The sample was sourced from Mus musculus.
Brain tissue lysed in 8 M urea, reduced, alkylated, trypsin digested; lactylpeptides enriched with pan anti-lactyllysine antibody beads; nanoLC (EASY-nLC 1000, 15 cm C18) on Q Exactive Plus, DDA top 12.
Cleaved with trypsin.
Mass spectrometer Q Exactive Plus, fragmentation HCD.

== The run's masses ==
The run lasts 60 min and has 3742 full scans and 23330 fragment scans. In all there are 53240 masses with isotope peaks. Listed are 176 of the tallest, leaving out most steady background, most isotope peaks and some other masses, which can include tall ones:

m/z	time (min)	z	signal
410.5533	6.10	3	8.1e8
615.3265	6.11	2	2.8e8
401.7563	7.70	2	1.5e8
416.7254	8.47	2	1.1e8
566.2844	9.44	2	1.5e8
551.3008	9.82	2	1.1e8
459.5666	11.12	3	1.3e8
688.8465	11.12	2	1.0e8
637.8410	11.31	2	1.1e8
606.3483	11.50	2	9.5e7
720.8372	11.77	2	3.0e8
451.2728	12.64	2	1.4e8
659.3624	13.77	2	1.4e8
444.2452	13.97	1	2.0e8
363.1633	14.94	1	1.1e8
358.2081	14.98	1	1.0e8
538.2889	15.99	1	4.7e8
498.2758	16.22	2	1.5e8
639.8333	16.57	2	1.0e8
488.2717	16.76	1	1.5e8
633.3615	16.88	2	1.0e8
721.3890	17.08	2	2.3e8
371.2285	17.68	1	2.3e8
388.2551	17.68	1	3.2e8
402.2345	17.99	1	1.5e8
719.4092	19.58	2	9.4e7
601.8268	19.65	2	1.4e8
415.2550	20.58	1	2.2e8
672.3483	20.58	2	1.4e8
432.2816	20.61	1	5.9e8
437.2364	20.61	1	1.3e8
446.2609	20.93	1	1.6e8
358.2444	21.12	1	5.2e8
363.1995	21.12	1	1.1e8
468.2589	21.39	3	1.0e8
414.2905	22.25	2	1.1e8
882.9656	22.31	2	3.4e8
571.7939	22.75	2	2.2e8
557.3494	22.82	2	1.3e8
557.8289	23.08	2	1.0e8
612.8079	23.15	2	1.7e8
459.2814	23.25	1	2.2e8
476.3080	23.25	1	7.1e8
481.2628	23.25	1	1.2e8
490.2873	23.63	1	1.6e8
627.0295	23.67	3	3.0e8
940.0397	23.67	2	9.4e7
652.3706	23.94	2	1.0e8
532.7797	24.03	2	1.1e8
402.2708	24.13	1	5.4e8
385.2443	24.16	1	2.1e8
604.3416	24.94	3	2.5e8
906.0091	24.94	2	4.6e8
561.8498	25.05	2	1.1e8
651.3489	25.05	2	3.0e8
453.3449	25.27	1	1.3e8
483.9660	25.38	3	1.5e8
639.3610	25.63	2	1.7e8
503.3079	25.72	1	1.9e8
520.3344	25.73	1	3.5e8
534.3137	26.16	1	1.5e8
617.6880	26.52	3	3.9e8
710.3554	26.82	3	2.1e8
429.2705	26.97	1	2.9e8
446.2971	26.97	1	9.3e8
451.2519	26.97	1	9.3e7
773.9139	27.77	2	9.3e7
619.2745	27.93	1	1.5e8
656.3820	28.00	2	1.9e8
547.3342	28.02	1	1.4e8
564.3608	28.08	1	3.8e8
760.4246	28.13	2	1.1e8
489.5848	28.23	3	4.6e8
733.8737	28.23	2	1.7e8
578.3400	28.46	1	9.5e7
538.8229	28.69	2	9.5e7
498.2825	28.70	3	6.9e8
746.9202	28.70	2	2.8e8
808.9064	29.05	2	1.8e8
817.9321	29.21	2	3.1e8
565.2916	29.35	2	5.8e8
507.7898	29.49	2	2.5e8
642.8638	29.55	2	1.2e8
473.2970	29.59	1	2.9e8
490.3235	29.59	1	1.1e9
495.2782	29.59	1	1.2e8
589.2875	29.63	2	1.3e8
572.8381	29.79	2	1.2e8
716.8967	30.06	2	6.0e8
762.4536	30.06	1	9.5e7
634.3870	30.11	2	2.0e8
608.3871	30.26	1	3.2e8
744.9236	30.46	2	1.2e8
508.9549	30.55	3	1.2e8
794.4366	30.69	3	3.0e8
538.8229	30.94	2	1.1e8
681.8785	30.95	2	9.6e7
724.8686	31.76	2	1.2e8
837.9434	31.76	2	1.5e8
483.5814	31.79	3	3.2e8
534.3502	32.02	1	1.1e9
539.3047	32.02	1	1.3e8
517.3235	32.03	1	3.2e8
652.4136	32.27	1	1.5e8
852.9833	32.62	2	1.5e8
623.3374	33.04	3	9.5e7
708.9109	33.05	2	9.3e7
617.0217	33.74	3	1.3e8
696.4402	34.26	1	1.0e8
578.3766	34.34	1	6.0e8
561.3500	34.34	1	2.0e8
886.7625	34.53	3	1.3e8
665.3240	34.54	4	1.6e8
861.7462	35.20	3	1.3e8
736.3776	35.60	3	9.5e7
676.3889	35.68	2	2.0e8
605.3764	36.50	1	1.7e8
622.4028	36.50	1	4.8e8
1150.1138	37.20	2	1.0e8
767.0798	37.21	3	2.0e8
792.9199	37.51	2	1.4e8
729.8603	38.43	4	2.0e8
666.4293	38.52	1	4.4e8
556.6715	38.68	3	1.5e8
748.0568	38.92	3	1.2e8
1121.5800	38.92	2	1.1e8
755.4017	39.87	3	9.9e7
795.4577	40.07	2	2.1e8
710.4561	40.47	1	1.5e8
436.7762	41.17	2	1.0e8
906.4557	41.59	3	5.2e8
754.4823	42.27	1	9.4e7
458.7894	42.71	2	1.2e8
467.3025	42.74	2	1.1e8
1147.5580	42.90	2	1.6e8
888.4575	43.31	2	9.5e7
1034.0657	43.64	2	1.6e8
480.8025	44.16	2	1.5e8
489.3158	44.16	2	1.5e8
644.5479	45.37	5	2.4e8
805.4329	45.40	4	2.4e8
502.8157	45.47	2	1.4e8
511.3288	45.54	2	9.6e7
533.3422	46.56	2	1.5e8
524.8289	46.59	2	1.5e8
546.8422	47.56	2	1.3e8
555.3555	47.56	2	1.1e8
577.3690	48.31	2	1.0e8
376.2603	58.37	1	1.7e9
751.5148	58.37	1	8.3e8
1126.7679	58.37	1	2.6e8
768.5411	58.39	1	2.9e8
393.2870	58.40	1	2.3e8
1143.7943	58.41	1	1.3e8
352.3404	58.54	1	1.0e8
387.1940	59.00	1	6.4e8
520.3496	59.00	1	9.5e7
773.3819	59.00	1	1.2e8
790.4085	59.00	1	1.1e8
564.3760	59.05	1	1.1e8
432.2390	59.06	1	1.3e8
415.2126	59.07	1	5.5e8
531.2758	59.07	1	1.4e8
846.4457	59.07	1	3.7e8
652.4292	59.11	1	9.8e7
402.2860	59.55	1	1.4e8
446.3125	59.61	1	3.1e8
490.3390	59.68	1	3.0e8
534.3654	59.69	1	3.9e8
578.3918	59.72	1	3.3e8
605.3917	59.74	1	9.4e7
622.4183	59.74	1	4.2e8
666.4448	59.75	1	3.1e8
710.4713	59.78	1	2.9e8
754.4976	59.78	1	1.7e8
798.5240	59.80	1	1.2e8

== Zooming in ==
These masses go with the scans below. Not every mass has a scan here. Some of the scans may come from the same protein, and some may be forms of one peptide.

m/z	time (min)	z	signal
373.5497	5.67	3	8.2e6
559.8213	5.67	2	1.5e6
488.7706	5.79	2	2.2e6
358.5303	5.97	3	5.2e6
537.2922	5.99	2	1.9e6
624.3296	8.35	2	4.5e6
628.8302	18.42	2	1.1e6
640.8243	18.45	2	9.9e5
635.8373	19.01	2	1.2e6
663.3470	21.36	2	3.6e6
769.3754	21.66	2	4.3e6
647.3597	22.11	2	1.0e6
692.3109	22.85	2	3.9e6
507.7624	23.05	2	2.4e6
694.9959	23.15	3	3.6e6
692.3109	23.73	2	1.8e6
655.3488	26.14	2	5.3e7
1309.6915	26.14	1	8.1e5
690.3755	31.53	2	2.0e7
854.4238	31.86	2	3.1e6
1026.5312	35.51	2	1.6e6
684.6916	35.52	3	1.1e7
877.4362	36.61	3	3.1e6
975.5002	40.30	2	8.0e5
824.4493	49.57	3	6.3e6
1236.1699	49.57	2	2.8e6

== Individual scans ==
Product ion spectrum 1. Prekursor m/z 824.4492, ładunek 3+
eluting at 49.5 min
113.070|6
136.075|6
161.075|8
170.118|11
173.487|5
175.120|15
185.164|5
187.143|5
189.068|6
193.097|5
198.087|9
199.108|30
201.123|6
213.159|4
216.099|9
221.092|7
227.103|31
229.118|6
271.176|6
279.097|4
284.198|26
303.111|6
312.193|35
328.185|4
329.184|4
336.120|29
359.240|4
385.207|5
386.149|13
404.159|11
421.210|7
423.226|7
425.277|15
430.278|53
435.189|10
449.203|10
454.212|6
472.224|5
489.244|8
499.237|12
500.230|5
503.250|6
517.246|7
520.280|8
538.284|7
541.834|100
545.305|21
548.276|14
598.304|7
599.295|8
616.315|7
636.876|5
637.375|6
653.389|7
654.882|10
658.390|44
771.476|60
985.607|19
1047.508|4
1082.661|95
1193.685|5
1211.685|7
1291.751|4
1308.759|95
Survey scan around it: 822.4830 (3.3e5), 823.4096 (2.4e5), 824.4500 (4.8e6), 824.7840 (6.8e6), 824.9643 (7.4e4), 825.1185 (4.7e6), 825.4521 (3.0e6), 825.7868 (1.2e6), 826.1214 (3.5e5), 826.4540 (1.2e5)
Matches:
  GMNTLVGYDLVPEPK(hib)IIDAALR (probable, 90%)
Protein: Cytochrome c oxidase subunit 5A, mitochondrial (Cox5a, P12787)
Fragment matches: imm(Y) at 136.075 | a2 at 161.075 | y1 at 175.120 | int. LV-CO at 185.164 | b2 at 189.068 | int. GY-CO at 193.097 | int. NT-H2O at 198.087 | int. PE-CO at 199.108 | int. DL-CO at 201.123 | int. LV at 213.159 | int. NT at 216.099 | int. GY at 221.092 | int. PE at 227.103 | int. DL at 229.118 | y2-NH3 at 271.176 | int. YD at 279.097 | int. PK(hib)-CO at 284.198 | b3 at 303.111 | int. PK(hib) at 312.193 | int. DLV at 328.185 | int. NTL at 329.184 | int. GYD at 336.120 | y3 at 359.240 | b4-H2O at 386.149 | b4 at 404.159 | int. VPEP at 423.226 | int. PK(hib)I at 425.277 | y4 at 430.278 | int. VGYD at 435.189 | int. GYDL at 449.203 | b5-H2O at 499.237 | b5 at 517.246 | y9 2+ at 541.834 | y5 at 545.305 | b6-H2O at 598.304 | b6 at 616.315 | int. PK(hib)IID at 653.389 | y11 2+ at 654.882 | y6 at 658.390 | y7 at 771.476 | y8 at 985.607 | y9 at 1082.661 | y10-H2O at 1193.685 | y11 at 1308.759

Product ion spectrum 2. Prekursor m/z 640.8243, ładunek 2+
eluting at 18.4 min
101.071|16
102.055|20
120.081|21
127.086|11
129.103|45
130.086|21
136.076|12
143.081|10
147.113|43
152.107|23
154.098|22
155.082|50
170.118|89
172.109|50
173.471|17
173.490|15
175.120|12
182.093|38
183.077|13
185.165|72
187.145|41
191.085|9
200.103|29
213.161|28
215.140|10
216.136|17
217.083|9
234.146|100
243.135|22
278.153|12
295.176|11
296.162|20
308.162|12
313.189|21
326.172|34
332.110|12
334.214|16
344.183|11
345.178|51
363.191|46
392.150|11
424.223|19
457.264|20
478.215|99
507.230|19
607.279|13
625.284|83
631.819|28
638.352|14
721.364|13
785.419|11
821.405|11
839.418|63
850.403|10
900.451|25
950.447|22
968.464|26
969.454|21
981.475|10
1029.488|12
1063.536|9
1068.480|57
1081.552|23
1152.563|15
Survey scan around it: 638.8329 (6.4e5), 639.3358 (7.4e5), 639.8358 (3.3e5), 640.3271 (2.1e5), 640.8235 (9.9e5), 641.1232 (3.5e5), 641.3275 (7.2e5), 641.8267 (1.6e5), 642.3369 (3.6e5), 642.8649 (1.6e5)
Matches:
  QALEK(hib)FDESK (probable, 90%)
Protein: Endophilin-A1 (Sh3gl2, Q62420)
Fragment matches: a1 at 101.071 | imm(E) at 102.055 | imm(F) at 120.081 | y1-H2O at 129.103 | y1-NH3 at 130.086 | y1 at 147.113 | a2 at 172.109 | b2-H2O at 182.093 | b2-NH3 at 183.077 | b2 at 200.103 | int. LE-CO at 215.140 | y2-H2O at 216.136 | int. ES at 217.083 | y2 at 234.146 | int. LE at 243.135 | b3-H2O at 295.176 | b3-NH3 at 296.162 | b3 at 313.189 | int. EK(hib)-H2O at 326.172 | int. DES at 332.110 | int. EK(hib) at 344.183 | y3-H2O at 345.178 | y3 at 363.191 | int. FDE at 392.150 | b4-H2O at 424.223 | int. LEK(hib) at 457.264 | y4 at 478.215 | y5-H2O at 607.279 | y5 at 625.284 | precursor-H2O 2+ at 631.819 | b5-H2O at 638.352 | b6-H2O at 785.419 | y6-H2O at 821.405 | y6 at 839.418 | b7-H2O at 900.451 | y7-H2O at 950.447 | y7 at 968.464 | b8-H2O at 1029.488 | y8-H2O at 1063.536 | y8 at 1081.552

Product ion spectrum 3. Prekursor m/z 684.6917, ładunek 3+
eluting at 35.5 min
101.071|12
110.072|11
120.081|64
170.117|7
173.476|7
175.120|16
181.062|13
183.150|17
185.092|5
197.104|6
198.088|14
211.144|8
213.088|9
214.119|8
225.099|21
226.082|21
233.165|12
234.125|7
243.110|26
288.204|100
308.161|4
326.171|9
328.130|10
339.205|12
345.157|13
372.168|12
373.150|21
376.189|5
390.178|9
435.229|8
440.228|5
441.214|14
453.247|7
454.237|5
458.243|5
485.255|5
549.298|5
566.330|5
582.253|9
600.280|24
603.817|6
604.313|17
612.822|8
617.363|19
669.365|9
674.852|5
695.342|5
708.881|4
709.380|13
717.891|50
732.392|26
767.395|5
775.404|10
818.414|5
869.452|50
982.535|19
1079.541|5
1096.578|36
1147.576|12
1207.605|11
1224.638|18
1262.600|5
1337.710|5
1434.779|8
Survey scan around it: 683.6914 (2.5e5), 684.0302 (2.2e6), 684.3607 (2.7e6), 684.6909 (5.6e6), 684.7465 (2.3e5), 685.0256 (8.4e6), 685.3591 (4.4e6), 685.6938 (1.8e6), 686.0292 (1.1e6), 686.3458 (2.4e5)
Matches:
  QNFIDPLQNLHDK(hib)DLR (probable, 90%)
Protein: Endophilin-A1 (Sh3gl2, Q62420)
Fragment matches: a1 at 101.071 | imm(H) at 110.072 | imm(F) at 120.081 | y1 at 175.120 | int. PL-CO at 183.150 | int. DP-CO at 185.092 | int. PL at 211.144 | int. DP at 213.088 | b2-H2O at 225.099 | b2-NH3 at 226.082 | b2 at 243.110 | y2 at 288.204 | int. IDP at 326.171 | int. PLQ at 339.205 | b3-H2O at 372.168 | b3-NH3 at 373.150 | int. FID at 376.189 | b3 at 390.178 | y6 2+ at 435.229 | int. PLQN at 453.247 | b4-H2O at 485.255 | int. PLQNL at 566.330 | int. HDK(hib)D at 582.253 | b5-H2O at 600.280 | y9-H2O 2+ at 603.817 | y9-NH3 2+ at 604.313 | y9 2+ at 612.822 | y4 at 617.363 | y10 2+ at 669.365 | y11-H2O 2+ at 708.881 | y11-NH3 2+ at 709.380 | y11 2+ at 717.891 | y5 at 732.392 | y12 2+ at 775.404 | y6 at 869.452 | y7 at 982.535 | y8 at 1096.578 | y9-NH3 at 1207.605 | y9 at 1224.638 | y10 at 1337.710 | y11 at 1434.779

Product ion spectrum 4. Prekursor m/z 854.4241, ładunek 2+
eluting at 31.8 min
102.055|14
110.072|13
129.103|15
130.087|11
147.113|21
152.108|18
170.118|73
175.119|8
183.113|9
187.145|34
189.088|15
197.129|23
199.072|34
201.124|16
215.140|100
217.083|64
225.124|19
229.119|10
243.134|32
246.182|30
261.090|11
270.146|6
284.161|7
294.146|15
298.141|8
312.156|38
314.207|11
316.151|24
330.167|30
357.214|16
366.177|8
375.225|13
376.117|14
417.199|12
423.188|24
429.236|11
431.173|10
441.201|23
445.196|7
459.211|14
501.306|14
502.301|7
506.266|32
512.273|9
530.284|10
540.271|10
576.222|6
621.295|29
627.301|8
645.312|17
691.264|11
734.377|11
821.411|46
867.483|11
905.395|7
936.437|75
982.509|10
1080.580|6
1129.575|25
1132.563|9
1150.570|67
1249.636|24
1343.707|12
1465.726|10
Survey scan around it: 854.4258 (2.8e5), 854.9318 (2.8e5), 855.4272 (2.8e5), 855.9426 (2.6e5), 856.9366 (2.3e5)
Matches:
  ELSEVK(hib)DSLDMEVK (probable, 90%)
Protein: Endophilin-A1 (Sh3gl2, Q62420)
Fragment matches: a1 at 102.055 | y1-H2O at 129.103 | y1-NH3 at 130.087 | y1 at 147.113 | int. LS-H2O at 183.113 | int. SE-CO at 189.088 | int. SE-H2O at 199.072 | int. LS at 201.124 | a2 at 215.140 | int. SE at 217.083 | b2-H2O at 225.124 | int. EV at 229.119 | b2 at 243.134 | y2 at 246.182 | int. ME at 261.090 | int. SEV-H2O at 298.141 | b3-H2O at 312.156 | int. VK(hib) at 314.207 | int. SEV at 316.151 | b3 at 330.167 | y3-H2O at 357.214 | y3 at 375.225 | int. DME at 376.117 | int. K(hib)DS at 417.199 | int. VK(hib)D at 429.236 | b4-H2O at 441.201 | b4 at 459.211 | y4 at 506.266 | int. SEVK(hib) at 530.284 | b5-H2O at 540.271 | y5 at 621.295 | y6 at 734.377 | y7 at 821.411 | y8 at 936.437 | y9-H2O at 1132.563 | y9 at 1150.570 | y10 at 1249.636 | y12 at 1465.726

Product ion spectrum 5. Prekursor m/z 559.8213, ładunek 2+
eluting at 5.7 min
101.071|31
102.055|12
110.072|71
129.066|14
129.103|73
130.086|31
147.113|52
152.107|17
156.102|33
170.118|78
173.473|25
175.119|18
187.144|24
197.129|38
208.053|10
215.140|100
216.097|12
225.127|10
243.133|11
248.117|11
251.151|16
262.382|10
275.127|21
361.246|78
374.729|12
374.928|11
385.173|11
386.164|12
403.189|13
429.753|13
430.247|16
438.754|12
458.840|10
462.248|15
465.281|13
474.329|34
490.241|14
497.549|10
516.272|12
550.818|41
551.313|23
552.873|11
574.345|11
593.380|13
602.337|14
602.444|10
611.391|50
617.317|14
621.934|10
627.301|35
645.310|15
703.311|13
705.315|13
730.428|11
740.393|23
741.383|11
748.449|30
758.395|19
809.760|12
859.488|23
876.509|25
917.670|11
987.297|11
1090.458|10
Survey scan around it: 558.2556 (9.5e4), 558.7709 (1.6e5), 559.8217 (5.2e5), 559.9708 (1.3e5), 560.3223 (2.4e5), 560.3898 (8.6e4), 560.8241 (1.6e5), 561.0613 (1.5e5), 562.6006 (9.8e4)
Matches:
  EIQHHLK(hib)K (probable, 90%)
Protein: Endophilin-A1 (Sh3gl2, Q62420) (or a close relative)
Fragment matches: imm(Q) at 101.071 | a1 at 102.055 | imm(H) at 110.072 | y1-H2O at 129.103 | y1-NH3 at 130.086 | y1 at 147.113 | a2 at 215.140 | b2-H2O at 225.127 | b2 at 243.133 | int. HL at 251.151 | int. HH at 275.127 | y2 at 361.246 | y5 2+ at 374.729 | y6-NH3 2+ at 430.247 | y6 2+ at 438.754 | int. HLK(hib) at 465.281 | y3 at 474.329 | b4-H2O at 490.241 | int. IQHH at 516.272 | precursor-H2O 2+ at 550.818 | precursor-NH3 2+ at 551.313 | y4-H2O at 593.380 | y4 at 611.391 | a5 at 617.317 | b5-H2O at 627.301 | b5 at 645.310 | b6-H2O at 740.393 | y5 at 748.449 | b6 at 758.395 | y6-NH3 at 859.488 | y6 at 876.509

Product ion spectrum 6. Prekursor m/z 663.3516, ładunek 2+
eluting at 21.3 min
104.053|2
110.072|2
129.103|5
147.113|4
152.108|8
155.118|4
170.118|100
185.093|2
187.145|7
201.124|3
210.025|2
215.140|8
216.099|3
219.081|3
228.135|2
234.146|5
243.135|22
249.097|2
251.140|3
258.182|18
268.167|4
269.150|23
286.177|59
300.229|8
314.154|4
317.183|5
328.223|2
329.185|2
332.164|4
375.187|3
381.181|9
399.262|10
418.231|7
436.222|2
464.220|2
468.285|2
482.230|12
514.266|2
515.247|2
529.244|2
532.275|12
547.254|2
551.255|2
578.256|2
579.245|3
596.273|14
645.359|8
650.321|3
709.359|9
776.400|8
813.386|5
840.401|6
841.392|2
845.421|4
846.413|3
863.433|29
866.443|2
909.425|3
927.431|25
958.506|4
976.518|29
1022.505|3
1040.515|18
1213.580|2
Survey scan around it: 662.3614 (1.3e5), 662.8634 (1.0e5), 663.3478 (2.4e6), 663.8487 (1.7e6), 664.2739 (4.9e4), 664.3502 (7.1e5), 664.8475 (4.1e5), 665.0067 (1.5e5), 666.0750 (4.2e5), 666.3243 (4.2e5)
Matches:
  AK(hib)LSMINTM(ox)SK (probable, 90%)
Protein: Endophilin-A1 (Sh3gl2, Q62420)
Fragment matches: imm(M) at 104.053 | y1-H2O at 129.103 | y1 at 147.113 | int. LS at 201.124 | int. NT at 216.099 | int. SM at 219.081 | int. IN at 228.135 | y2 at 234.146 | a2 at 258.182 | b2-H2O at 268.167 | b2-NH3 at 269.150 | b2 at 286.177 | int. K(hib)L-CO at 300.229 | int. LSM-H2O at 314.154 | y3-CH4SO at 317.183 | int. K(hib)L at 328.223 | int. INT at 329.185 | int. LSM at 332.164 | y3 at 381.181 | b3 at 399.262 | y4-CH4SO at 418.231 | y8 2+ at 464.220 | b4-H2O at 468.285 | y4 at 482.230 | y5-CH4SO at 532.275 | y5-NH3 at 579.245 | y5 at 596.273 | y6-CH4SO at 645.359 | y6 at 709.359 | y7-CH4SO at 776.400 | y7 at 840.401 | y8-CH4SO at 863.433 | y8-H2O at 909.425 | y8 at 927.431 | y9-CH4SO at 976.518 | y9-H2O at 1022.505 | y9 at 1040.515

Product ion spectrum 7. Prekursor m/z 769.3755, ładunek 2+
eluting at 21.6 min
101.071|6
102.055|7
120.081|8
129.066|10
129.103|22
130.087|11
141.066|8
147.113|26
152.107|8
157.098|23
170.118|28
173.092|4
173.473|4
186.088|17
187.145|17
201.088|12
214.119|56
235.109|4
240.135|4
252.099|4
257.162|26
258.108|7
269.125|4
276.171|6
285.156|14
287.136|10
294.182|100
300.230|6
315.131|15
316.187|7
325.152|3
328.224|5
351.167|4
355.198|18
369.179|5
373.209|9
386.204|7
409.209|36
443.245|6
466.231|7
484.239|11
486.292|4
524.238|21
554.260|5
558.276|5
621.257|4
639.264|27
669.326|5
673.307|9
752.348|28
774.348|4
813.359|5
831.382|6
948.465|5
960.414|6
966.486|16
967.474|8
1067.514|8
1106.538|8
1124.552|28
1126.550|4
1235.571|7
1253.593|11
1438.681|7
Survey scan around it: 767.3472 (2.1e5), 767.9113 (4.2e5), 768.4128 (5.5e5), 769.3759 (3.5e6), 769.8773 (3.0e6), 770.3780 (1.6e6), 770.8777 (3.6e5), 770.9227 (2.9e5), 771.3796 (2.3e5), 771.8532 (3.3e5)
Matches:
  VGGAEGTK(hib)LDDDFK (probable, 90%)
Protein: Endophilin-A1 (Sh3gl2, Q62420) (or a close relative)
Fragment matches: int. GA-CO at 101.071 | imm(E) at 102.055 | imm(F) at 120.081 | int. GA at 129.066 | a2 at 129.103 | y1-NH3 at 130.087 | y1 at 147.113 | b2 at 157.098 | int. AE-CO at 173.092 | int. GGA at 186.088 | int. AE at 201.088 | b3 at 214.119 | a4 at 257.162 | int. GAE at 258.108 | y2-H2O at 276.171 | b4 at 285.156 | y2 at 294.182 | int. K(hib)L-CO at 300.230 | int. GGAE at 315.131 | int. TK(hib) at 316.187 | int. K(hib)L at 328.224 | int. GTK(hib)-H2O at 355.198 | int. GTK(hib) at 373.209 | y3 at 409.209 | int. GTK(hib)L at 486.292 | y4 at 524.238 | b7-H2O at 554.260 | int. K(hib)LDD at 558.276 | y5-H2O at 621.257 | y5 at 639.264 | y6 at 752.348 | y7-H2O at 948.465 | y7 at 966.486 | y9-H2O at 1106.538 | y9 at 1124.552 | y10 at 1253.593 | y13 at 1438.681

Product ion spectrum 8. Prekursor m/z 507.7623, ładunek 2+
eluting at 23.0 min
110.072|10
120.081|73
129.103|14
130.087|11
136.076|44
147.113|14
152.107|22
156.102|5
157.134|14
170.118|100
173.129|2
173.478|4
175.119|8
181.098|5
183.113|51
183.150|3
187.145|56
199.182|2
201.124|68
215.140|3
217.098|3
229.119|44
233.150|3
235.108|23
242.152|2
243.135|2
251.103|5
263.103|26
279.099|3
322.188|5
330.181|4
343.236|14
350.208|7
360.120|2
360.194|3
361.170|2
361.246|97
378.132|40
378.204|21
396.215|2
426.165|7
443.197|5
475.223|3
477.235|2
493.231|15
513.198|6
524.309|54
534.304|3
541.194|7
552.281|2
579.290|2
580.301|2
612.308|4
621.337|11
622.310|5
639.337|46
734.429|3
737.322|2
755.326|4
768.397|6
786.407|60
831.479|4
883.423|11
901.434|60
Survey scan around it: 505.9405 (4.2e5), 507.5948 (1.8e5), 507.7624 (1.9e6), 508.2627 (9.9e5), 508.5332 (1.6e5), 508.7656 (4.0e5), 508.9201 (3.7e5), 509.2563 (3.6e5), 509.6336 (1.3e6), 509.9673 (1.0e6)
Matches:
  LDFDYK(hib)K (probable, 90%)
Protein: Endophilin-A1 (Sh3gl2, Q62420) (or a close relative)
Fragment matches: imm(F) at 120.081 | y1-H2O at 129.103 | y1-NH3 at 130.087 | imm(Y) at 136.076 | y1 at 147.113 | a2 at 201.124 | b2 at 229.119 | int. DF-CO at 235.108 | int. DY-CO at 251.103 | int. DF at 263.103 | int. DY at 279.099 | y2-H2O at 343.236 | int. YK(hib)-CO at 350.208 | y2 at 361.246 | int. DFD at 378.132 | int. YK(hib) at 378.204 | int. FDY at 426.165 | int. DYK(hib) at 493.231 | y3 at 524.309 | int. DFDY at 541.194 | y4-NH3 at 622.310 | y4 at 639.337 | y5-H2O at 768.397 | y5 at 786.407 | y6-H2O at 883.423 | y6 at 901.434

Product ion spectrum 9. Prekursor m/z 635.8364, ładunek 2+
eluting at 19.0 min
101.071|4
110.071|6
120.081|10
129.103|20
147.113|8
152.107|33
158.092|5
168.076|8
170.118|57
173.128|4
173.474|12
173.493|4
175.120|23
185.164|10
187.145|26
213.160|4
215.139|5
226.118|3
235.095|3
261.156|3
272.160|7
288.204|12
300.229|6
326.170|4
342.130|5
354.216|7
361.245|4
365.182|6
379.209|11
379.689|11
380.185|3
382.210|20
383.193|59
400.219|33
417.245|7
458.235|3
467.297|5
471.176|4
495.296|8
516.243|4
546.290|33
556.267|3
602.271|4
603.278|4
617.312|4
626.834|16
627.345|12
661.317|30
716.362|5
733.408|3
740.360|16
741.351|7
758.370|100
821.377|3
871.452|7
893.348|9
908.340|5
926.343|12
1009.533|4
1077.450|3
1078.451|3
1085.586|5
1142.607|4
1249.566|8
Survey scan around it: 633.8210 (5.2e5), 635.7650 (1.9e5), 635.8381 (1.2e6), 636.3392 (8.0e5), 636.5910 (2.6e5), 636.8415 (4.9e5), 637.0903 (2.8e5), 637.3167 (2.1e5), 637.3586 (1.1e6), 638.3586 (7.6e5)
Matches:
  QGK(hib)IPDEELR (probable, 90%)
Protein: Endophilin-A1 (Sh3gl2, Q62420) (or a close relative)
Fragment matches: a1 at 101.071 | a2 at 158.092 | b2-H2O at 168.076 | y1 at 175.120 | int. GK(hib) at 272.160 | y2 at 288.204 | int. IPD at 326.170 | int. PDE at 342.130 | y6 2+ at 379.689 | b3-H2O at 382.210 | b3-NH3 at 383.193 | b3 at 400.219 | y3 at 417.245 | int. PDEE at 471.176 | b4-H2O at 495.296 | y4 at 546.290 | precursor-H2O 2+ at 626.834 | y5 at 661.317 | y6-H2O at 740.360 | y6 at 758.370 | y7 at 871.452 | y8 at 1085.586 | y9 at 1142.607

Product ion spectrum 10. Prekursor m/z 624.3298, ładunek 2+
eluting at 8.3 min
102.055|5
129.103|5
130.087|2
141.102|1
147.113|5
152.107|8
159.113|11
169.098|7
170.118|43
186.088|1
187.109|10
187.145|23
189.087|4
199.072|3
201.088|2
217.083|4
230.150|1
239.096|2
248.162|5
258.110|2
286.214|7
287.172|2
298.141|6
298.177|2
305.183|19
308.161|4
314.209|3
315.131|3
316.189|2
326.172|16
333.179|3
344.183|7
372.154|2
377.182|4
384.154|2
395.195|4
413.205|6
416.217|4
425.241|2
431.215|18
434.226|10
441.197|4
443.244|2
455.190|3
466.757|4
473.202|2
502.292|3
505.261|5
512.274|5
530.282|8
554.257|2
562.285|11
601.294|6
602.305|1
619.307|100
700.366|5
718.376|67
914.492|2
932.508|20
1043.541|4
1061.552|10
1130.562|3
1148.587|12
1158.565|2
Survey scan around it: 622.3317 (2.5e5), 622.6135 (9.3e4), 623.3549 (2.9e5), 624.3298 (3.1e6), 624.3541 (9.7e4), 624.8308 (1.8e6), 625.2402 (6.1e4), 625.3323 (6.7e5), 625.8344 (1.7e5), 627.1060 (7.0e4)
Matches:
  VSEK(hib)VGGAEGTK (probable, 90%)
Protein: Endophilin-A1 (Sh3gl2, Q62420) (or a close relative)
Fragment matches: imm(E) at 102.055 | y1-H2O at 129.103 | y1-NH3 at 130.087 | y1 at 147.113 | a2 at 159.113 | b2-H2O at 169.098 | int. GGA at 186.088 | b2 at 187.109 | int. SE-CO at 189.087 | int. SE-H2O at 199.072 | int. AE at 201.088 | int. SE at 217.083 | y2-H2O at 230.150 | y2 at 248.162 | int. GAE at 258.110 | int. K(hib)V-CO at 286.214 | y3-H2O at 287.172 | b3-H2O at 298.141 | y3 at 305.183 | int. K(hib)V at 314.209 | int. GGAE at 315.131 | int. EK(hib)-CO at 316.189 | int. EK(hib)-H2O at 326.172 | int. EK(hib) at 344.183 | int. SEK(hib)-H2O at 413.205 | y4-H2O at 416.217 | int. SEK(hib) at 431.215 | y4 at 434.226 | y9 2+ at 466.757 | a4 at 502.292 | y5 at 505.261 | b4-H2O at 512.274 | b4 at 530.282 | y6 at 562.285 | y7-H2O at 601.294 | y7 at 619.307 | y8-H2O at 700.366 | y8 at 718.376 | y9-H2O at 914.492 | y9 at 932.508 | y10-H2O at 1043.541 | y10 at 1061.552 | y11-H2O at 1130.562 | y11 at 1148.587

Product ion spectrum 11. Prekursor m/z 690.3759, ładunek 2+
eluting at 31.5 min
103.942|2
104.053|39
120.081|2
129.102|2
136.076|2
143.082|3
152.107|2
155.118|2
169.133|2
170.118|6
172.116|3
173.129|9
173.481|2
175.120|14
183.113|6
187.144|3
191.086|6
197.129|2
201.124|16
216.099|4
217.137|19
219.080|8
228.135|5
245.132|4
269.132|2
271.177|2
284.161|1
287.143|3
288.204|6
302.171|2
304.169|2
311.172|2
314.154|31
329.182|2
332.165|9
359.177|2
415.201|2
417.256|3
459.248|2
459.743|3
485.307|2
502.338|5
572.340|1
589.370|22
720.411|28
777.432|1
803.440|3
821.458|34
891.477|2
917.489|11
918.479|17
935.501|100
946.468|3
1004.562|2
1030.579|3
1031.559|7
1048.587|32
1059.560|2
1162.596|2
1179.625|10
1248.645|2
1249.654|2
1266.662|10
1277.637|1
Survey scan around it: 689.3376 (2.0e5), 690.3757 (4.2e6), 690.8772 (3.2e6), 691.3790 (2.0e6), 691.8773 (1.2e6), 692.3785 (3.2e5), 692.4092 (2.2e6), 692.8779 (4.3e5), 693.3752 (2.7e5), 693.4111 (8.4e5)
Matches:
  LSMINTMSK(hib)IR (probable, 90%)
Protein: Endophilin-A1 (Sh3gl2, Q62420)
Fragment matches: imm(M) at 104.053 | a2 at 173.129 | y1 at 175.120 | b2-H2O at 183.113 | int. SM-CO at 191.086 | b2 at 201.124 | int. NT at 216.099 | int. MI-CO at 217.137 | int. SM at 219.080 | int. IN at 228.135 | int. MI at 245.132 | y2-NH3 at 271.177 | int. SK(hib)-H2O at 284.161 | y2 at 288.204 | int. SK(hib) at 302.171 | a3 at 304.169 | int. INT-H2O at 311.172 | b3-H2O at 314.154 | int. INT at 329.182 | b3 at 332.165 | int. MIN at 359.177 | y7-H2O 2+ at 459.248 | y7-NH3 2+ at 459.743 | y3-NH3 at 485.307 | y3 at 502.338 | y4-NH3 at 572.340 | y4 at 589.370 | y5 at 720.411 | y6-H2O at 803.440 | y6 at 821.458 | y7-H2O at 917.489 | y7-NH3 at 918.479 | y7 at 935.501 | y8-H2O at 1030.579 | y8-NH3 at 1031.559 | y8 at 1048.587 | y9-NH3 at 1162.596 | y9 at 1179.625 | y10-H2O at 1248.645 | y10-H2O isotope at 1249.654 | y10 at 1266.662

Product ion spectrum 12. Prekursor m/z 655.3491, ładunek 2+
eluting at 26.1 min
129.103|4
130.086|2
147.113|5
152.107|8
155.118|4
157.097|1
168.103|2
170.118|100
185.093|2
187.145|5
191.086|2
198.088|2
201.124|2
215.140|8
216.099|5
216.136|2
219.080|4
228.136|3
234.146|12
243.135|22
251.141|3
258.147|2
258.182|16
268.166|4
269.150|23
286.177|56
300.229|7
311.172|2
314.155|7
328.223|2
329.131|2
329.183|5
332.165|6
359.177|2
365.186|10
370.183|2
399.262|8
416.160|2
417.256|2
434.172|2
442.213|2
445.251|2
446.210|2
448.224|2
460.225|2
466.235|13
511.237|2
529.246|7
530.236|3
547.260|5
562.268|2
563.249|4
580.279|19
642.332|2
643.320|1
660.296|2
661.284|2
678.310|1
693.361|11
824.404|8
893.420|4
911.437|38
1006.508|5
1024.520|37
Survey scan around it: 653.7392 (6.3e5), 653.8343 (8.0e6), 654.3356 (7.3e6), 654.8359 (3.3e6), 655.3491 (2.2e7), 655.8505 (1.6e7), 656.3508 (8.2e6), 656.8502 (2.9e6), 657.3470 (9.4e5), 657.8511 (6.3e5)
Against scan 6, the neutral mass is about 16.00 Da lighter. Recurring here: scan 6's b2, b3, y1 and y2. Moved by the same mass: scan 6's y3 to 365.186, y4 to 466.235, y5 to 580.279, y6 to 693.361, y7 to 824.404.
Matches:
  AK(hib)LSMINTMSK (probable, 90%)
Protein: Endophilin-A1 (Sh3gl2, Q62420)
Fragment matches: y1-H2O at 129.103 | y1-NH3 at 130.086 | y1 at 147.113 | int. SM-CO at 191.086 | int. NT-H2O at 198.088 | int. LS at 201.124 | int. NT at 216.099 | y2-H2O at 216.136 | int. SM at 219.080 | int. IN at 228.136 | y2 at 234.146 | a2 at 258.182 | b2-H2O at 268.166 | b2-NH3 at 269.150 | b2 at 286.177 | int. K(hib)L-CO at 300.229 | int. INT-H2O at 311.172 | int. LSM-H2O at 314.155 | int. K(hib)L at 328.223 | int. INT at 329.183 | int. LSM at 332.165 | int. MIN at 359.177 | y3 at 365.186 | b3 at 399.262 | int. NTMS at 434.172 | int. LSMI at 445.251 | int. SMIN at 446.210 | y4-H2O at 448.224 | int. MINT at 460.225 | y4 at 466.235 | y5-H2O at 562.268 | y5-NH3 at 563.249 | y5 at 580.279 | y6 at 693.361 | y7 at 824.404 | y8-H2O at 893.420 | y8 at 911.437 | y9-H2O at 1006.508 | y9 at 1024.520

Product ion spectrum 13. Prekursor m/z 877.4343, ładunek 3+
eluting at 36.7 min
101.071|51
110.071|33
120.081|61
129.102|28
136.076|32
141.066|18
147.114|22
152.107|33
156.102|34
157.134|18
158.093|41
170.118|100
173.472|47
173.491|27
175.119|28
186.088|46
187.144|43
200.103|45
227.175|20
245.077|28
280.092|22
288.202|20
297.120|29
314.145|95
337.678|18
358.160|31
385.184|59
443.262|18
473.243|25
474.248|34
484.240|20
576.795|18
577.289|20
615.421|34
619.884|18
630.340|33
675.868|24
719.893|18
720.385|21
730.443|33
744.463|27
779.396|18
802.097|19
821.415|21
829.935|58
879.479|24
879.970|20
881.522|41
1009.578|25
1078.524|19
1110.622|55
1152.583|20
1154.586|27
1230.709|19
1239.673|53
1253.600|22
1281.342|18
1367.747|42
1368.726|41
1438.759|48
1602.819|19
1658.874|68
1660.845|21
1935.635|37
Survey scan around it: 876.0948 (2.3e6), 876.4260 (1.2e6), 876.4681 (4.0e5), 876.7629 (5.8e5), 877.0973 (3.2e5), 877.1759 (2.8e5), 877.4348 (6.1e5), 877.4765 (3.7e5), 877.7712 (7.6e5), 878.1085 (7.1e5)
Matches:
  NAQAIEDMVGYAQETQHEK(hib)ILR (probable, 90%)
Protein: 26S proteasome non-ATPase regulatory subunit 1 (Psmd1, Q3TXS7)
Fragment matches: imm(Q) at 101.071 | imm(H) at 110.071 | imm(Y) at 136.076 | a2 at 158.093 | y1 at 175.119 | b2 at 186.088 | int. AQ at 200.103 | int. IL at 227.175 | int. ED at 245.077 | y2 at 288.202 | b3-NH3 at 297.120 | b3 at 314.145 | int. IED at 358.160 | b4 at 385.184 | y4 at 615.421 | y11 2+ at 719.893 | y5 at 744.463 | y13-NH3 2+ at 821.415 | y13 2+ at 829.935 | y14 2+ at 879.479 | y6 at 881.522 | y7 at 1009.578 | y8 at 1110.622 | y9 at 1239.673 | y10 at 1367.747 | y11 at 1438.759 | y13 at 1658.874

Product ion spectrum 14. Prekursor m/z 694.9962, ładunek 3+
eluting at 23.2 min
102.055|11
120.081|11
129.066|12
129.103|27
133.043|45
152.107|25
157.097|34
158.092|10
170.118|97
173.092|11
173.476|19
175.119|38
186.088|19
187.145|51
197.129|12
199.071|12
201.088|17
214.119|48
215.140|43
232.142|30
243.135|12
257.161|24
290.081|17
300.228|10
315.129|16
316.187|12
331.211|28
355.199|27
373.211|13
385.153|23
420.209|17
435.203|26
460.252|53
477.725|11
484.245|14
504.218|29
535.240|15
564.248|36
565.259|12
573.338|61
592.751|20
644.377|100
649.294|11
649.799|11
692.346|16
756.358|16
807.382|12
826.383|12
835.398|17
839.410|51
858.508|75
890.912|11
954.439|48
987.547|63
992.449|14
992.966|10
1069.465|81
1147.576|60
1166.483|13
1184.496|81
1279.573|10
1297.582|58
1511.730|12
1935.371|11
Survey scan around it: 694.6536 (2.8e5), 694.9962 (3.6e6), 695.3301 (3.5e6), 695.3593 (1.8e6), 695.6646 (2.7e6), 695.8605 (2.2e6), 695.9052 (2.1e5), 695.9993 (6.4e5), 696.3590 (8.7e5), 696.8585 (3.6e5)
Against scan 7, the neutral mass is about 545.23 Da heavier. The peaks in common include that scan's b2 and b3. Moved by the same mass: that scan's y1 to 692.346 (y5 here), y2 to 839.410 (y6 here), y3 to 954.439 (y7 here), y4 to 1069.465 (y8 here), y5 to 1184.496 (y9 here).
Matches:
  VGGAEGTK(hib)LDDDFKEMER (probable, 90%)
Protein: Endophilin-A1 (Sh3gl2, Q62420)
Fragment matches: imm(E) at 102.055 | imm(F) at 120.081 | int. GA at 129.066 | a2 at 129.103 | b2 at 157.097 | y1-NH3 at 158.092 | int. AE-CO at 173.092 | y1 at 175.119 | int. GGA at 186.088 | int. AE at 201.088 | b3 at 214.119 | int. GGAE at 315.129 | int. TK(hib) at 316.187 | int. GTK(hib)-H2O at 355.199 | int. GTK(hib) at 373.211 | y6 2+ at 420.209 | y3 at 435.203 | y7 2+ at 477.725 | y8 2+ at 535.240 | y4 at 564.248 | y9 2+ at 592.751 | y10 2+ at 649.294 | y10 2+ isotope at 649.799 | y5 at 692.346 | y11 2+ at 756.358 | y13-H2O 2+ at 826.383 | y13 2+ at 835.398 | y6 at 839.410 | y14-H2O 2+ at 890.912 | y7 at 954.439 | y17 2+ at 992.449 | y8 at 1069.465 | y9-H2O at 1166.483 | y9 at 1184.496 | y10-H2O at 1279.573 | y10 at 1297.582 | y11 at 1511.730

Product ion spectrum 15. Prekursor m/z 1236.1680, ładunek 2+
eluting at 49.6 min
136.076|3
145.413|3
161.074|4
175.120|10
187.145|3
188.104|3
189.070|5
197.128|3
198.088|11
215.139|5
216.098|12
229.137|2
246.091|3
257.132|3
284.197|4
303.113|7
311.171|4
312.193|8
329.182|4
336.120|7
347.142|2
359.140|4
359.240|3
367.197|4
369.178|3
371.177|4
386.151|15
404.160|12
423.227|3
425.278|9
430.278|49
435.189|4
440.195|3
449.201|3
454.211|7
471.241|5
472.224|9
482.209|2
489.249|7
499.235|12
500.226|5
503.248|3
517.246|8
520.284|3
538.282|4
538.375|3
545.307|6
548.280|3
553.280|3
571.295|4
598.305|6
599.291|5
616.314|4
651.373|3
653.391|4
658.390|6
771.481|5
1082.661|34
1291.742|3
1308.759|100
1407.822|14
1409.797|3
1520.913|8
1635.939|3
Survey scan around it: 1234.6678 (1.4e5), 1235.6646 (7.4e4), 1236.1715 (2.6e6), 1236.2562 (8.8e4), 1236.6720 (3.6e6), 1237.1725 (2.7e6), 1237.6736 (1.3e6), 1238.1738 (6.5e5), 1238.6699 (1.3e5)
Same neutral mass as scan 1, at another charge and at about the same time. Recurring here: that scan's y1, y3, y4, y5, y6, y7, y9 and y11.
Matches:
  GMNTLVGYDLVPEPK(hib)IIDAALR (probable, 90%)
Protein: Cytochrome c oxidase subunit 5A, mitochondrial (Cox5a, P12787)
Fragment matches: imm(Y) at 136.076 | a2 at 161.074 | y1 at 175.120 | int. TL-CO at 187.145 | int. NT-CO at 188.104 | b2 at 189.070 | int. VP at 197.128 | int. NT-H2O at 198.088 | int. TL at 215.139 | int. NT at 216.098 | int. MN at 246.091 | int. PK(hib)-CO at 284.197 | b3 at 303.113 | int. NTL-H2O at 311.171 | int. PK(hib) at 312.193 | int. NTL at 329.182 | int. GYD at 336.120 | int. MNT at 347.142 | y3 at 359.240 | b4-H2O at 386.151 | b4 at 404.160 | int. VPEP at 423.227 | int. PK(hib)I at 425.278 | y4 at 430.278 | int. VGYD at 435.189 | int. GYDL at 449.201 | a5 at 489.249 | b5-H2O at 499.235 | b5 at 517.246 | y5 at 545.307 | b6-H2O at 598.305 | b6-NH3 at 599.291 | b6 at 616.314 | int. PEPK(hib)I at 651.373 | int. PK(hib)IID at 653.391 | y6 at 658.390 | y7 at 771.481 | y9 at 1082.661 | y11 at 1308.759 | y12 at 1407.822 | y13 at 1520.913 | y14 at 1635.939

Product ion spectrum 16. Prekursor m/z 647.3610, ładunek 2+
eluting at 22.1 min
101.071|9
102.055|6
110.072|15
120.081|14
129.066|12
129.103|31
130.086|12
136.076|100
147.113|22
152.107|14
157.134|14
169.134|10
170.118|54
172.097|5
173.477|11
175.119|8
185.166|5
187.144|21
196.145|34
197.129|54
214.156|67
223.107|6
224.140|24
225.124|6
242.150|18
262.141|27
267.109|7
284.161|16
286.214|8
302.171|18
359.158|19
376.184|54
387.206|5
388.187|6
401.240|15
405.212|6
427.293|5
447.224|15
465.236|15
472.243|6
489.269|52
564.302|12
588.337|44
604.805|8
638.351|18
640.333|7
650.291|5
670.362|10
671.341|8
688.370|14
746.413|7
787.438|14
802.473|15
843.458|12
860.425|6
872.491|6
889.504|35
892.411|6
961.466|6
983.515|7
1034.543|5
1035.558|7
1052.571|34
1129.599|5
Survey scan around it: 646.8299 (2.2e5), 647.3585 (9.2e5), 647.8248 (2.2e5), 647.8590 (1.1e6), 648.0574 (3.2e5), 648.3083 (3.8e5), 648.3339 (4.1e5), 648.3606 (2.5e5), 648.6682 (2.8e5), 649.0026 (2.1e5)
Matches:
  QLYSK(hib)VINDK (probable, 90%)
Protein: 26S proteasome non-ATPase regulatory subunit 1 (Psmd1, Q3TXS7)
Fragment matches: a1 at 101.071 | y1-H2O at 129.103 | y1-NH3 at 130.086 | imm(Y) at 136.076 | y1 at 147.113 | a2 at 214.156 | b2-H2O at 224.140 | b2-NH3 at 225.124 | b2 at 242.150 | y2 at 262.141 | int. SK(hib)-H2O at 284.161 | int. SK(hib) at 302.171 | y3-NH3 at 359.158 | y3 at 376.184 | b3-H2O at 387.206 | b3-NH3 at 388.187 | int. SK(hib)V at 401.240 | b3 at 405.212 | int. K(hib)VI at 427.293 | int. YSK(hib)-H2O at 447.224 | int. YSK(hib) at 465.236 | y4-NH3 at 472.243 | y4 at 489.269 | int. YSK(hib)V at 564.302 | y5 at 588.337 | precursor-H2O 2+ at 638.351 | b5-H2O at 688.370 | b6-H2O at 787.438 | y6 at 802.473 | y7 at 889.504 | y8-H2O at 1034.543 | y8 at 1052.571 | b9-H2O at 1129.599

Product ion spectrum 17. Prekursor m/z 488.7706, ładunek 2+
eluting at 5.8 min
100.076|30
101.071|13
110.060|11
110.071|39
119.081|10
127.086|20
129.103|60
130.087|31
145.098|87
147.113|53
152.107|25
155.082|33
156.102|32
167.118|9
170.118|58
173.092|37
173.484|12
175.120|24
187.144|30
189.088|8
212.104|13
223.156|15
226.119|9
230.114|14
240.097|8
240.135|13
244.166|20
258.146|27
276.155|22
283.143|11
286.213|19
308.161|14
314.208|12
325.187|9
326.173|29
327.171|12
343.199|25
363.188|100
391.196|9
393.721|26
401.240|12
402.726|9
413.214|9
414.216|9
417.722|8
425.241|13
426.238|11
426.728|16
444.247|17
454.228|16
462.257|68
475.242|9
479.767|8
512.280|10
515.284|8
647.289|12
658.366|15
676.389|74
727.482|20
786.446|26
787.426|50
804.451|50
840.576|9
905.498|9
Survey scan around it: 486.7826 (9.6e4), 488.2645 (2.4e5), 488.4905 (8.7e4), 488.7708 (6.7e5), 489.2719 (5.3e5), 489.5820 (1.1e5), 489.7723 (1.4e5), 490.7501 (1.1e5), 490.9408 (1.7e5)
Matches:
  ATQK(hib)VSEK (probable, 90%)
Protein: Endophilin-A1 (Sh3gl2, Q62420)
Fragment matches: imm(Q) at 101.071 | y1-H2O at 129.103 | y1-NH3 at 130.087 | a2 at 145.098 | y1 at 147.113 | b2-H2O at 155.082 | b2 at 173.092 | int. TQ-H2O at 212.104 | int. TQ at 230.114 | b4 2+ at 258.146 | y2 at 276.155 | b3-H2O at 283.143 | int. K(hib)V-CO at 286.213 | int. K(hib)V at 314.208 | int. QK(hib) at 343.199 | y3 at 363.188 | y6-H2O 2+ at 393.721 | int. K(hib)VS at 401.240 | y6 2+ at 402.726 | y4-H2O at 444.247 | y4 at 462.257 | precursor-H2O 2+ at 479.767 | b4 at 515.284 | y5 at 676.389 | y6-NH3 at 787.426 | y6 at 804.451 | y7 at 905.498

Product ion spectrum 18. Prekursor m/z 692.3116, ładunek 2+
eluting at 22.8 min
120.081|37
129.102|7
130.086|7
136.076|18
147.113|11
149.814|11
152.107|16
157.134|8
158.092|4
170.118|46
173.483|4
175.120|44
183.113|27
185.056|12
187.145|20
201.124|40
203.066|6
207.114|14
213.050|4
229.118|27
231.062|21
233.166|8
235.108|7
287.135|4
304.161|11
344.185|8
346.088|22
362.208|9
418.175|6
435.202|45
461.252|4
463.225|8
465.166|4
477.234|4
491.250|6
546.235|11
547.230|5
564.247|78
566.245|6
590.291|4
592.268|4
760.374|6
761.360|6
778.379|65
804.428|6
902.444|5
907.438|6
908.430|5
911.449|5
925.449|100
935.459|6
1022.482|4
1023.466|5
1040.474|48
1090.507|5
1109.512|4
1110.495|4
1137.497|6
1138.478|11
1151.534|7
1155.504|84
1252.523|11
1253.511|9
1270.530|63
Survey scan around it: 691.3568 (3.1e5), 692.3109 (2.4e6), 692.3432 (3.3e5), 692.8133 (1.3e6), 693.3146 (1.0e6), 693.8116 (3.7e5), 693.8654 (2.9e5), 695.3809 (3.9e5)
Compared with scan 14, the neutral mass is about 699.36 Da lighter. Recurring here: that scan's y1, y3 and y4.
Matches:
  LDDDFK(hib)EMER (probable, 90%)
Protein: Endophilin-A1 (Sh3gl2, Q62420)
Fragment matches: imm(F) at 120.081 | y1-NH3 at 158.092 | y1 at 175.120 | a2 at 201.124 | int. DD-CO at 203.066 | b2 at 229.118 | int. DD at 231.062 | y2-NH3 at 287.135 | y2 at 304.161 | int. K(hib)E at 344.185 | int. DDD at 346.088 | int. FK(hib) at 362.208 | y3-NH3 at 418.175 | y3 at 435.202 | y6 2+ at 463.225 | int. DFK(hib) at 477.234 | int. FK(hib)E at 491.250 | y4-H2O at 546.235 | y4 at 564.247 | y5-H2O at 760.374 | y5-NH3 at 761.360 | y5 at 778.379 | y6-H2O at 907.438 | y6 at 925.449 | y7 at 1040.474 | y8-H2O at 1137.497 | y8-NH3 at 1138.478 | y8 at 1155.504 | y9-H2O at 1252.523 | y9-NH3 at 1253.511 | y9 at 1270.530

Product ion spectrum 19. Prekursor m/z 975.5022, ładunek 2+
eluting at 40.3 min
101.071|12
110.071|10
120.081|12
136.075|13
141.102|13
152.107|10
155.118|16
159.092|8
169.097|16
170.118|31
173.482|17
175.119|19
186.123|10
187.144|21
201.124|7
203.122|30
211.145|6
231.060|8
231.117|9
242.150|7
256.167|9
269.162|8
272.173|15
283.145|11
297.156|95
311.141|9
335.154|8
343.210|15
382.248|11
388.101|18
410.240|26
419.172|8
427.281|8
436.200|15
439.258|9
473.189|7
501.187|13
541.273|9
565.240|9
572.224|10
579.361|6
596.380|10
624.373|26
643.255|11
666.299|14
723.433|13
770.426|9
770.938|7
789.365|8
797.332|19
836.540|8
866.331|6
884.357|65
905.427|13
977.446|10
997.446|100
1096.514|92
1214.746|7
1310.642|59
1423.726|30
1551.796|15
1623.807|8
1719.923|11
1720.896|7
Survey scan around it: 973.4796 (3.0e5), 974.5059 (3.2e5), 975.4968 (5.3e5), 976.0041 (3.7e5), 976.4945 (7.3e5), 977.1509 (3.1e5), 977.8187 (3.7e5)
Matches:
  VMPAQLK(hib)VLSMTETC(cam)R (probable, 90%)
Protein: 26S proteasome non-ATPase regulatory subunit 1 (Psmd1, Q3TXS7)
Fragment matches: imm(Q) at 101.071 | int. PA-CO at 141.102 | int. PA at 169.097 | y1 at 175.119 | int. LS at 201.124 | a2 at 203.122 | b2 at 231.117 | int. QL at 242.150 | int. PAQ at 297.156 | y2 at 335.154 | int. PAQL at 410.240 | y3-NH3 at 419.172 | y3 at 436.200 | y4 at 565.240 | int. PAQLK(hib) at 624.373 | y5 at 666.299 | y6 at 797.332 | y7 at 884.357 | y8 at 997.446 | y9 at 1096.514 | y10 at 1310.642 | y11 at 1423.726 | y12 at 1551.796

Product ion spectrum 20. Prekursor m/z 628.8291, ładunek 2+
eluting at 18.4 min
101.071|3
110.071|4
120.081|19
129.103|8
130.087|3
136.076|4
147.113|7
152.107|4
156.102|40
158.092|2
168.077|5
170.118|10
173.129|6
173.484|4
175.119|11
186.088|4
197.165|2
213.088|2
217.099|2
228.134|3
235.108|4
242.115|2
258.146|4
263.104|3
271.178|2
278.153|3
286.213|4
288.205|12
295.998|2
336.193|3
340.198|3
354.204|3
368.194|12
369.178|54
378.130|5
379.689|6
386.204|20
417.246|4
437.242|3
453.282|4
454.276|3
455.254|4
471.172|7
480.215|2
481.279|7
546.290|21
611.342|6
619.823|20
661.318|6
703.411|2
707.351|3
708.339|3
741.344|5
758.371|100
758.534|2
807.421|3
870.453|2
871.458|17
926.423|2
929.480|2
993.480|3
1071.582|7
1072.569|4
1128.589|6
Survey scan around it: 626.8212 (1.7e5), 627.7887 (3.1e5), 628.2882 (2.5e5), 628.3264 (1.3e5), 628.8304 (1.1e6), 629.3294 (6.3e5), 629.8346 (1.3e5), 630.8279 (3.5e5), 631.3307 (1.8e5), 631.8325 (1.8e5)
Compared with scan 9, this peptide measures about 14.01 Da lighter. Recurring here: that scan's y1, y2, y3, y4, y5, y6, y6 2+ and y7. Moved by the same mass: scan 9's b3 to 386.204, y9 to 1128.589.
Matches:
  QGK(lac)IPDEELR (probable, 90%)
Protein: Endophilin-A1 (Sh3gl2, Q62420) (or a close relative)
Fragment matches: a1 at 101.071 | a2 at 158.092 | b2-H2O at 168.077 | y1 at 175.119 | b2 at 186.088 | int. PD at 213.088 | int. GK(lac) at 258.146 | y2-NH3 at 271.178 | y2 at 288.205 | b3-H2O at 368.194 | b3-NH3 at 369.178 | y6 2+ at 379.689 | b3 at 386.204 | y3 at 417.246 | int. PDEE at 471.172 | b4-H2O at 481.279 | y4 at 546.290 | precursor-H2O 2+ at 619.823 | y5 at 661.318 | y6-NH3 at 741.344 | y6 at 758.371 | y7 at 871.458 | y9 at 1128.589

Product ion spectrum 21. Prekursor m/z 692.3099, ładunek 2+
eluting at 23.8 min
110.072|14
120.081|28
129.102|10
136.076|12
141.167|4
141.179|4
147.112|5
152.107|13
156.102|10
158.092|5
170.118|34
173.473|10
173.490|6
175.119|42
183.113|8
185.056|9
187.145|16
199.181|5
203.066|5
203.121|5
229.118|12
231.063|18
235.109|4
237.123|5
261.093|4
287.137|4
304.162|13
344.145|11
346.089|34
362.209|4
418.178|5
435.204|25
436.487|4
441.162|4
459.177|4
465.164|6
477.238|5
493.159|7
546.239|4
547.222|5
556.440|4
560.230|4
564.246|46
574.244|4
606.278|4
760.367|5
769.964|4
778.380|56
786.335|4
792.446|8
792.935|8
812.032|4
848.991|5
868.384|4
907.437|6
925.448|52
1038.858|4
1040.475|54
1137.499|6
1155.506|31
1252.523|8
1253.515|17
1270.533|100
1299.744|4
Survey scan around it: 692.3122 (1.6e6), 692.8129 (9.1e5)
Same precursor as scan 18. The peaks in common include that scan's y2, y3, y4, y5, y6, y7, y8 and y9.
Matches:
  LDDDFK(hib)EMER (probable, 90%)
Protein: Endophilin-A1 (Sh3gl2, Q62420)
Fragment matches: imm(F) at 120.081 | y1-NH3 at 158.092 | y1 at 175.119 | int. DD-CO at 203.066 | b2 at 229.118 | int. DD at 231.063 | int. EM at 261.093 | y2-NH3 at 287.137 | y2 at 304.162 | b3 at 344.145 | int. DDD at 346.089 | int. FK(hib) at 362.209 | y3-NH3 at 418.178 | y3 at 435.204 | b4-H2O at 441.162 | b4 at 459.177 | int. DFK(hib) at 477.238 | int. DDDF at 493.159 | y4-H2O at 546.239 | y4-NH3 at 547.222 | y4 at 564.246 | int. DFK(hib)E at 606.278 | y5-H2O at 760.367 | y5 at 778.380 | y6-H2O at 907.437 | y6 at 925.448 | y7 at 1040.475 | y8-H2O at 1137.499 | y8 at 1155.506 | y9-H2O at 1252.523 | y9-NH3 at 1253.515 | y9 at 1270.533

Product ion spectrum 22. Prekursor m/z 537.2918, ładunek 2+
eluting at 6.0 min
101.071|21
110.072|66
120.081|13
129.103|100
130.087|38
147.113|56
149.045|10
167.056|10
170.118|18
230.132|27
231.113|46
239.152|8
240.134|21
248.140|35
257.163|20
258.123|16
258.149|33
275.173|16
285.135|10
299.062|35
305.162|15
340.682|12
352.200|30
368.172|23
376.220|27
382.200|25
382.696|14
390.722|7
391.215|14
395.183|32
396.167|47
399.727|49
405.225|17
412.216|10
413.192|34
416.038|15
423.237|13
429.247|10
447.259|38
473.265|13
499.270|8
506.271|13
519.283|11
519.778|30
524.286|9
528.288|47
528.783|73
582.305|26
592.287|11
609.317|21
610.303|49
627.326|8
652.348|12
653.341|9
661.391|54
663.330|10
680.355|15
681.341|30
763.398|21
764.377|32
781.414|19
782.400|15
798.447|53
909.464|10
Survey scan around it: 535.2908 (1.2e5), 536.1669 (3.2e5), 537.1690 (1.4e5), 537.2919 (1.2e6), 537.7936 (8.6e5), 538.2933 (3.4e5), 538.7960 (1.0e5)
Matches:
  QFHK(hib)ATQK (probable, 90%)
Protein: Endophilin-A1 (Sh3gl2, Q62420)
Fragment matches: a1 at 101.071 | imm(H) at 110.072 | imm(F) at 120.081 | y1-H2O at 129.103 | y1-NH3 at 130.087 | y1 at 147.113 | a2 at 248.140 | y2-H2O at 257.163 | b2-H2O at 258.123 | y2-NH3 at 258.149 | y2 at 275.173 | int. FH at 285.135 | b4-H2O 2+ at 305.162 | b5-H2O 2+ at 340.682 | int. HK(hib) at 352.200 | y3 at 376.220 | y6-H2O 2+ at 390.722 | y6-NH3 2+ at 391.215 | b3-H2O at 395.183 | b3-NH3 at 396.167 | y6 2+ at 399.727 | b3 at 413.192 | int. HK(hib)A at 423.237 | y4-H2O at 429.247 | y4 at 447.259 | y7 2+ at 473.265 | int. FHK(hib) at 499.270 | int. HK(hib)AT at 524.286 | precursor-H2O 2+ at 528.288 | precursor-NH3 2+ at 528.783 | b4-H2O at 609.317 | b4-NH3 at 610.303 | b4 at 627.326 | y5 at 661.391 | b5-H2O at 680.355 | b5-NH3 at 681.341 | y6 at 798.447 | b7-H2O at 909.464

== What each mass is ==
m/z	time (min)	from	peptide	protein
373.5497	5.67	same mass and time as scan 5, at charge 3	EIQHHLK(hib)K	Sh3gl2 (or a close relative)
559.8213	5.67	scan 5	EIQHHLK(hib)K	Sh3gl2 (or a close relative)
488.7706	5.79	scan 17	ATQK(hib)VSEK	Sh3gl2
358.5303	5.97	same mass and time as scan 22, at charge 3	QFHK(hib)ATQK	Sh3gl2
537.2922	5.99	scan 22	QFHK(hib)ATQK	Sh3gl2
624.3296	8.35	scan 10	VSEK(hib)VGGAEGTK	Sh3gl2 (or a close relative)
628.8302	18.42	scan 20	QGK(lac)IPDEELR	Sh3gl2 (or a close relative)
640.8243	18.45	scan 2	QALEK(hib)FDESK	Sh3gl2
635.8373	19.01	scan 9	QGK(hib)IPDEELR	Sh3gl2 (or a close relative)
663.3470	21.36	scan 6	AK(hib)LSMINTM(ox)SK	Sh3gl2
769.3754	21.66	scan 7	VGGAEGTK(hib)LDDDFK	Sh3gl2 (or a close relative)
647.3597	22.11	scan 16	QLYSK(hib)VINDK	Psmd1
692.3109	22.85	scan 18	LDDDFK(hib)EMER	Sh3gl2
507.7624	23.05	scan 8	LDFDYK(hib)K	Sh3gl2 (or a close relative)
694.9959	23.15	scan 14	VGGAEGTK(hib)LDDDFKEMER	Sh3gl2
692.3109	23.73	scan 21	LDDDFK(hib)EMER	Sh3gl2
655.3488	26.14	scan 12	AK(hib)LSMINTMSK	Sh3gl2
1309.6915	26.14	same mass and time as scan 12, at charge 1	AK(hib)LSMINTMSK	Sh3gl2
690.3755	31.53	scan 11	LSMINTMSK(hib)IR	Sh3gl2
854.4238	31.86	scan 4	ELSEVK(hib)DSLDMEVK	Sh3gl2
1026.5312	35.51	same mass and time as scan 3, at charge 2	QNFIDPLQNLHDK(hib)DLR	Sh3gl2
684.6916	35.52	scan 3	QNFIDPLQNLHDK(hib)DLR	Sh3gl2
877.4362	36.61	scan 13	NAQAIEDMVGYAQETQHEK(hib)ILR	Psmd1
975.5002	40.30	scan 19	VMPAQLK(hib)VLSMTETC(cam)R	Psmd1
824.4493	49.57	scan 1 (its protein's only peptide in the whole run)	GMNTLVGYDLVPEPK(hib)IIDAALR	Cox5a (rests on one peptide)
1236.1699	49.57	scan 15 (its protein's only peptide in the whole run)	GMNTLVGYDLVPEPK(hib)IIDAALR	Cox5a (rests on one peptide)

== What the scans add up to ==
- Scans 2, 3, 4, 5, 6, 7, 8, 9, 10, 11, 12, 14, 17, 18, 20, 21 and 22: 14 peptides of Endophilin-A1 (Sh3gl2, Q62420). These scans cover residues 9-38, 66-78, 123-160, 166-172 and 175-194 of its 352 residues. 5 of the peptides could also come from a close relative.
- Scans 13, 16 and 19: 3 peptides of 26S proteasome non-ATPase regulatory subunit 1 (Psmd1, Q3TXS7). These scans cover residues 525-546, 711-720 and 884-899 of its 953 residues.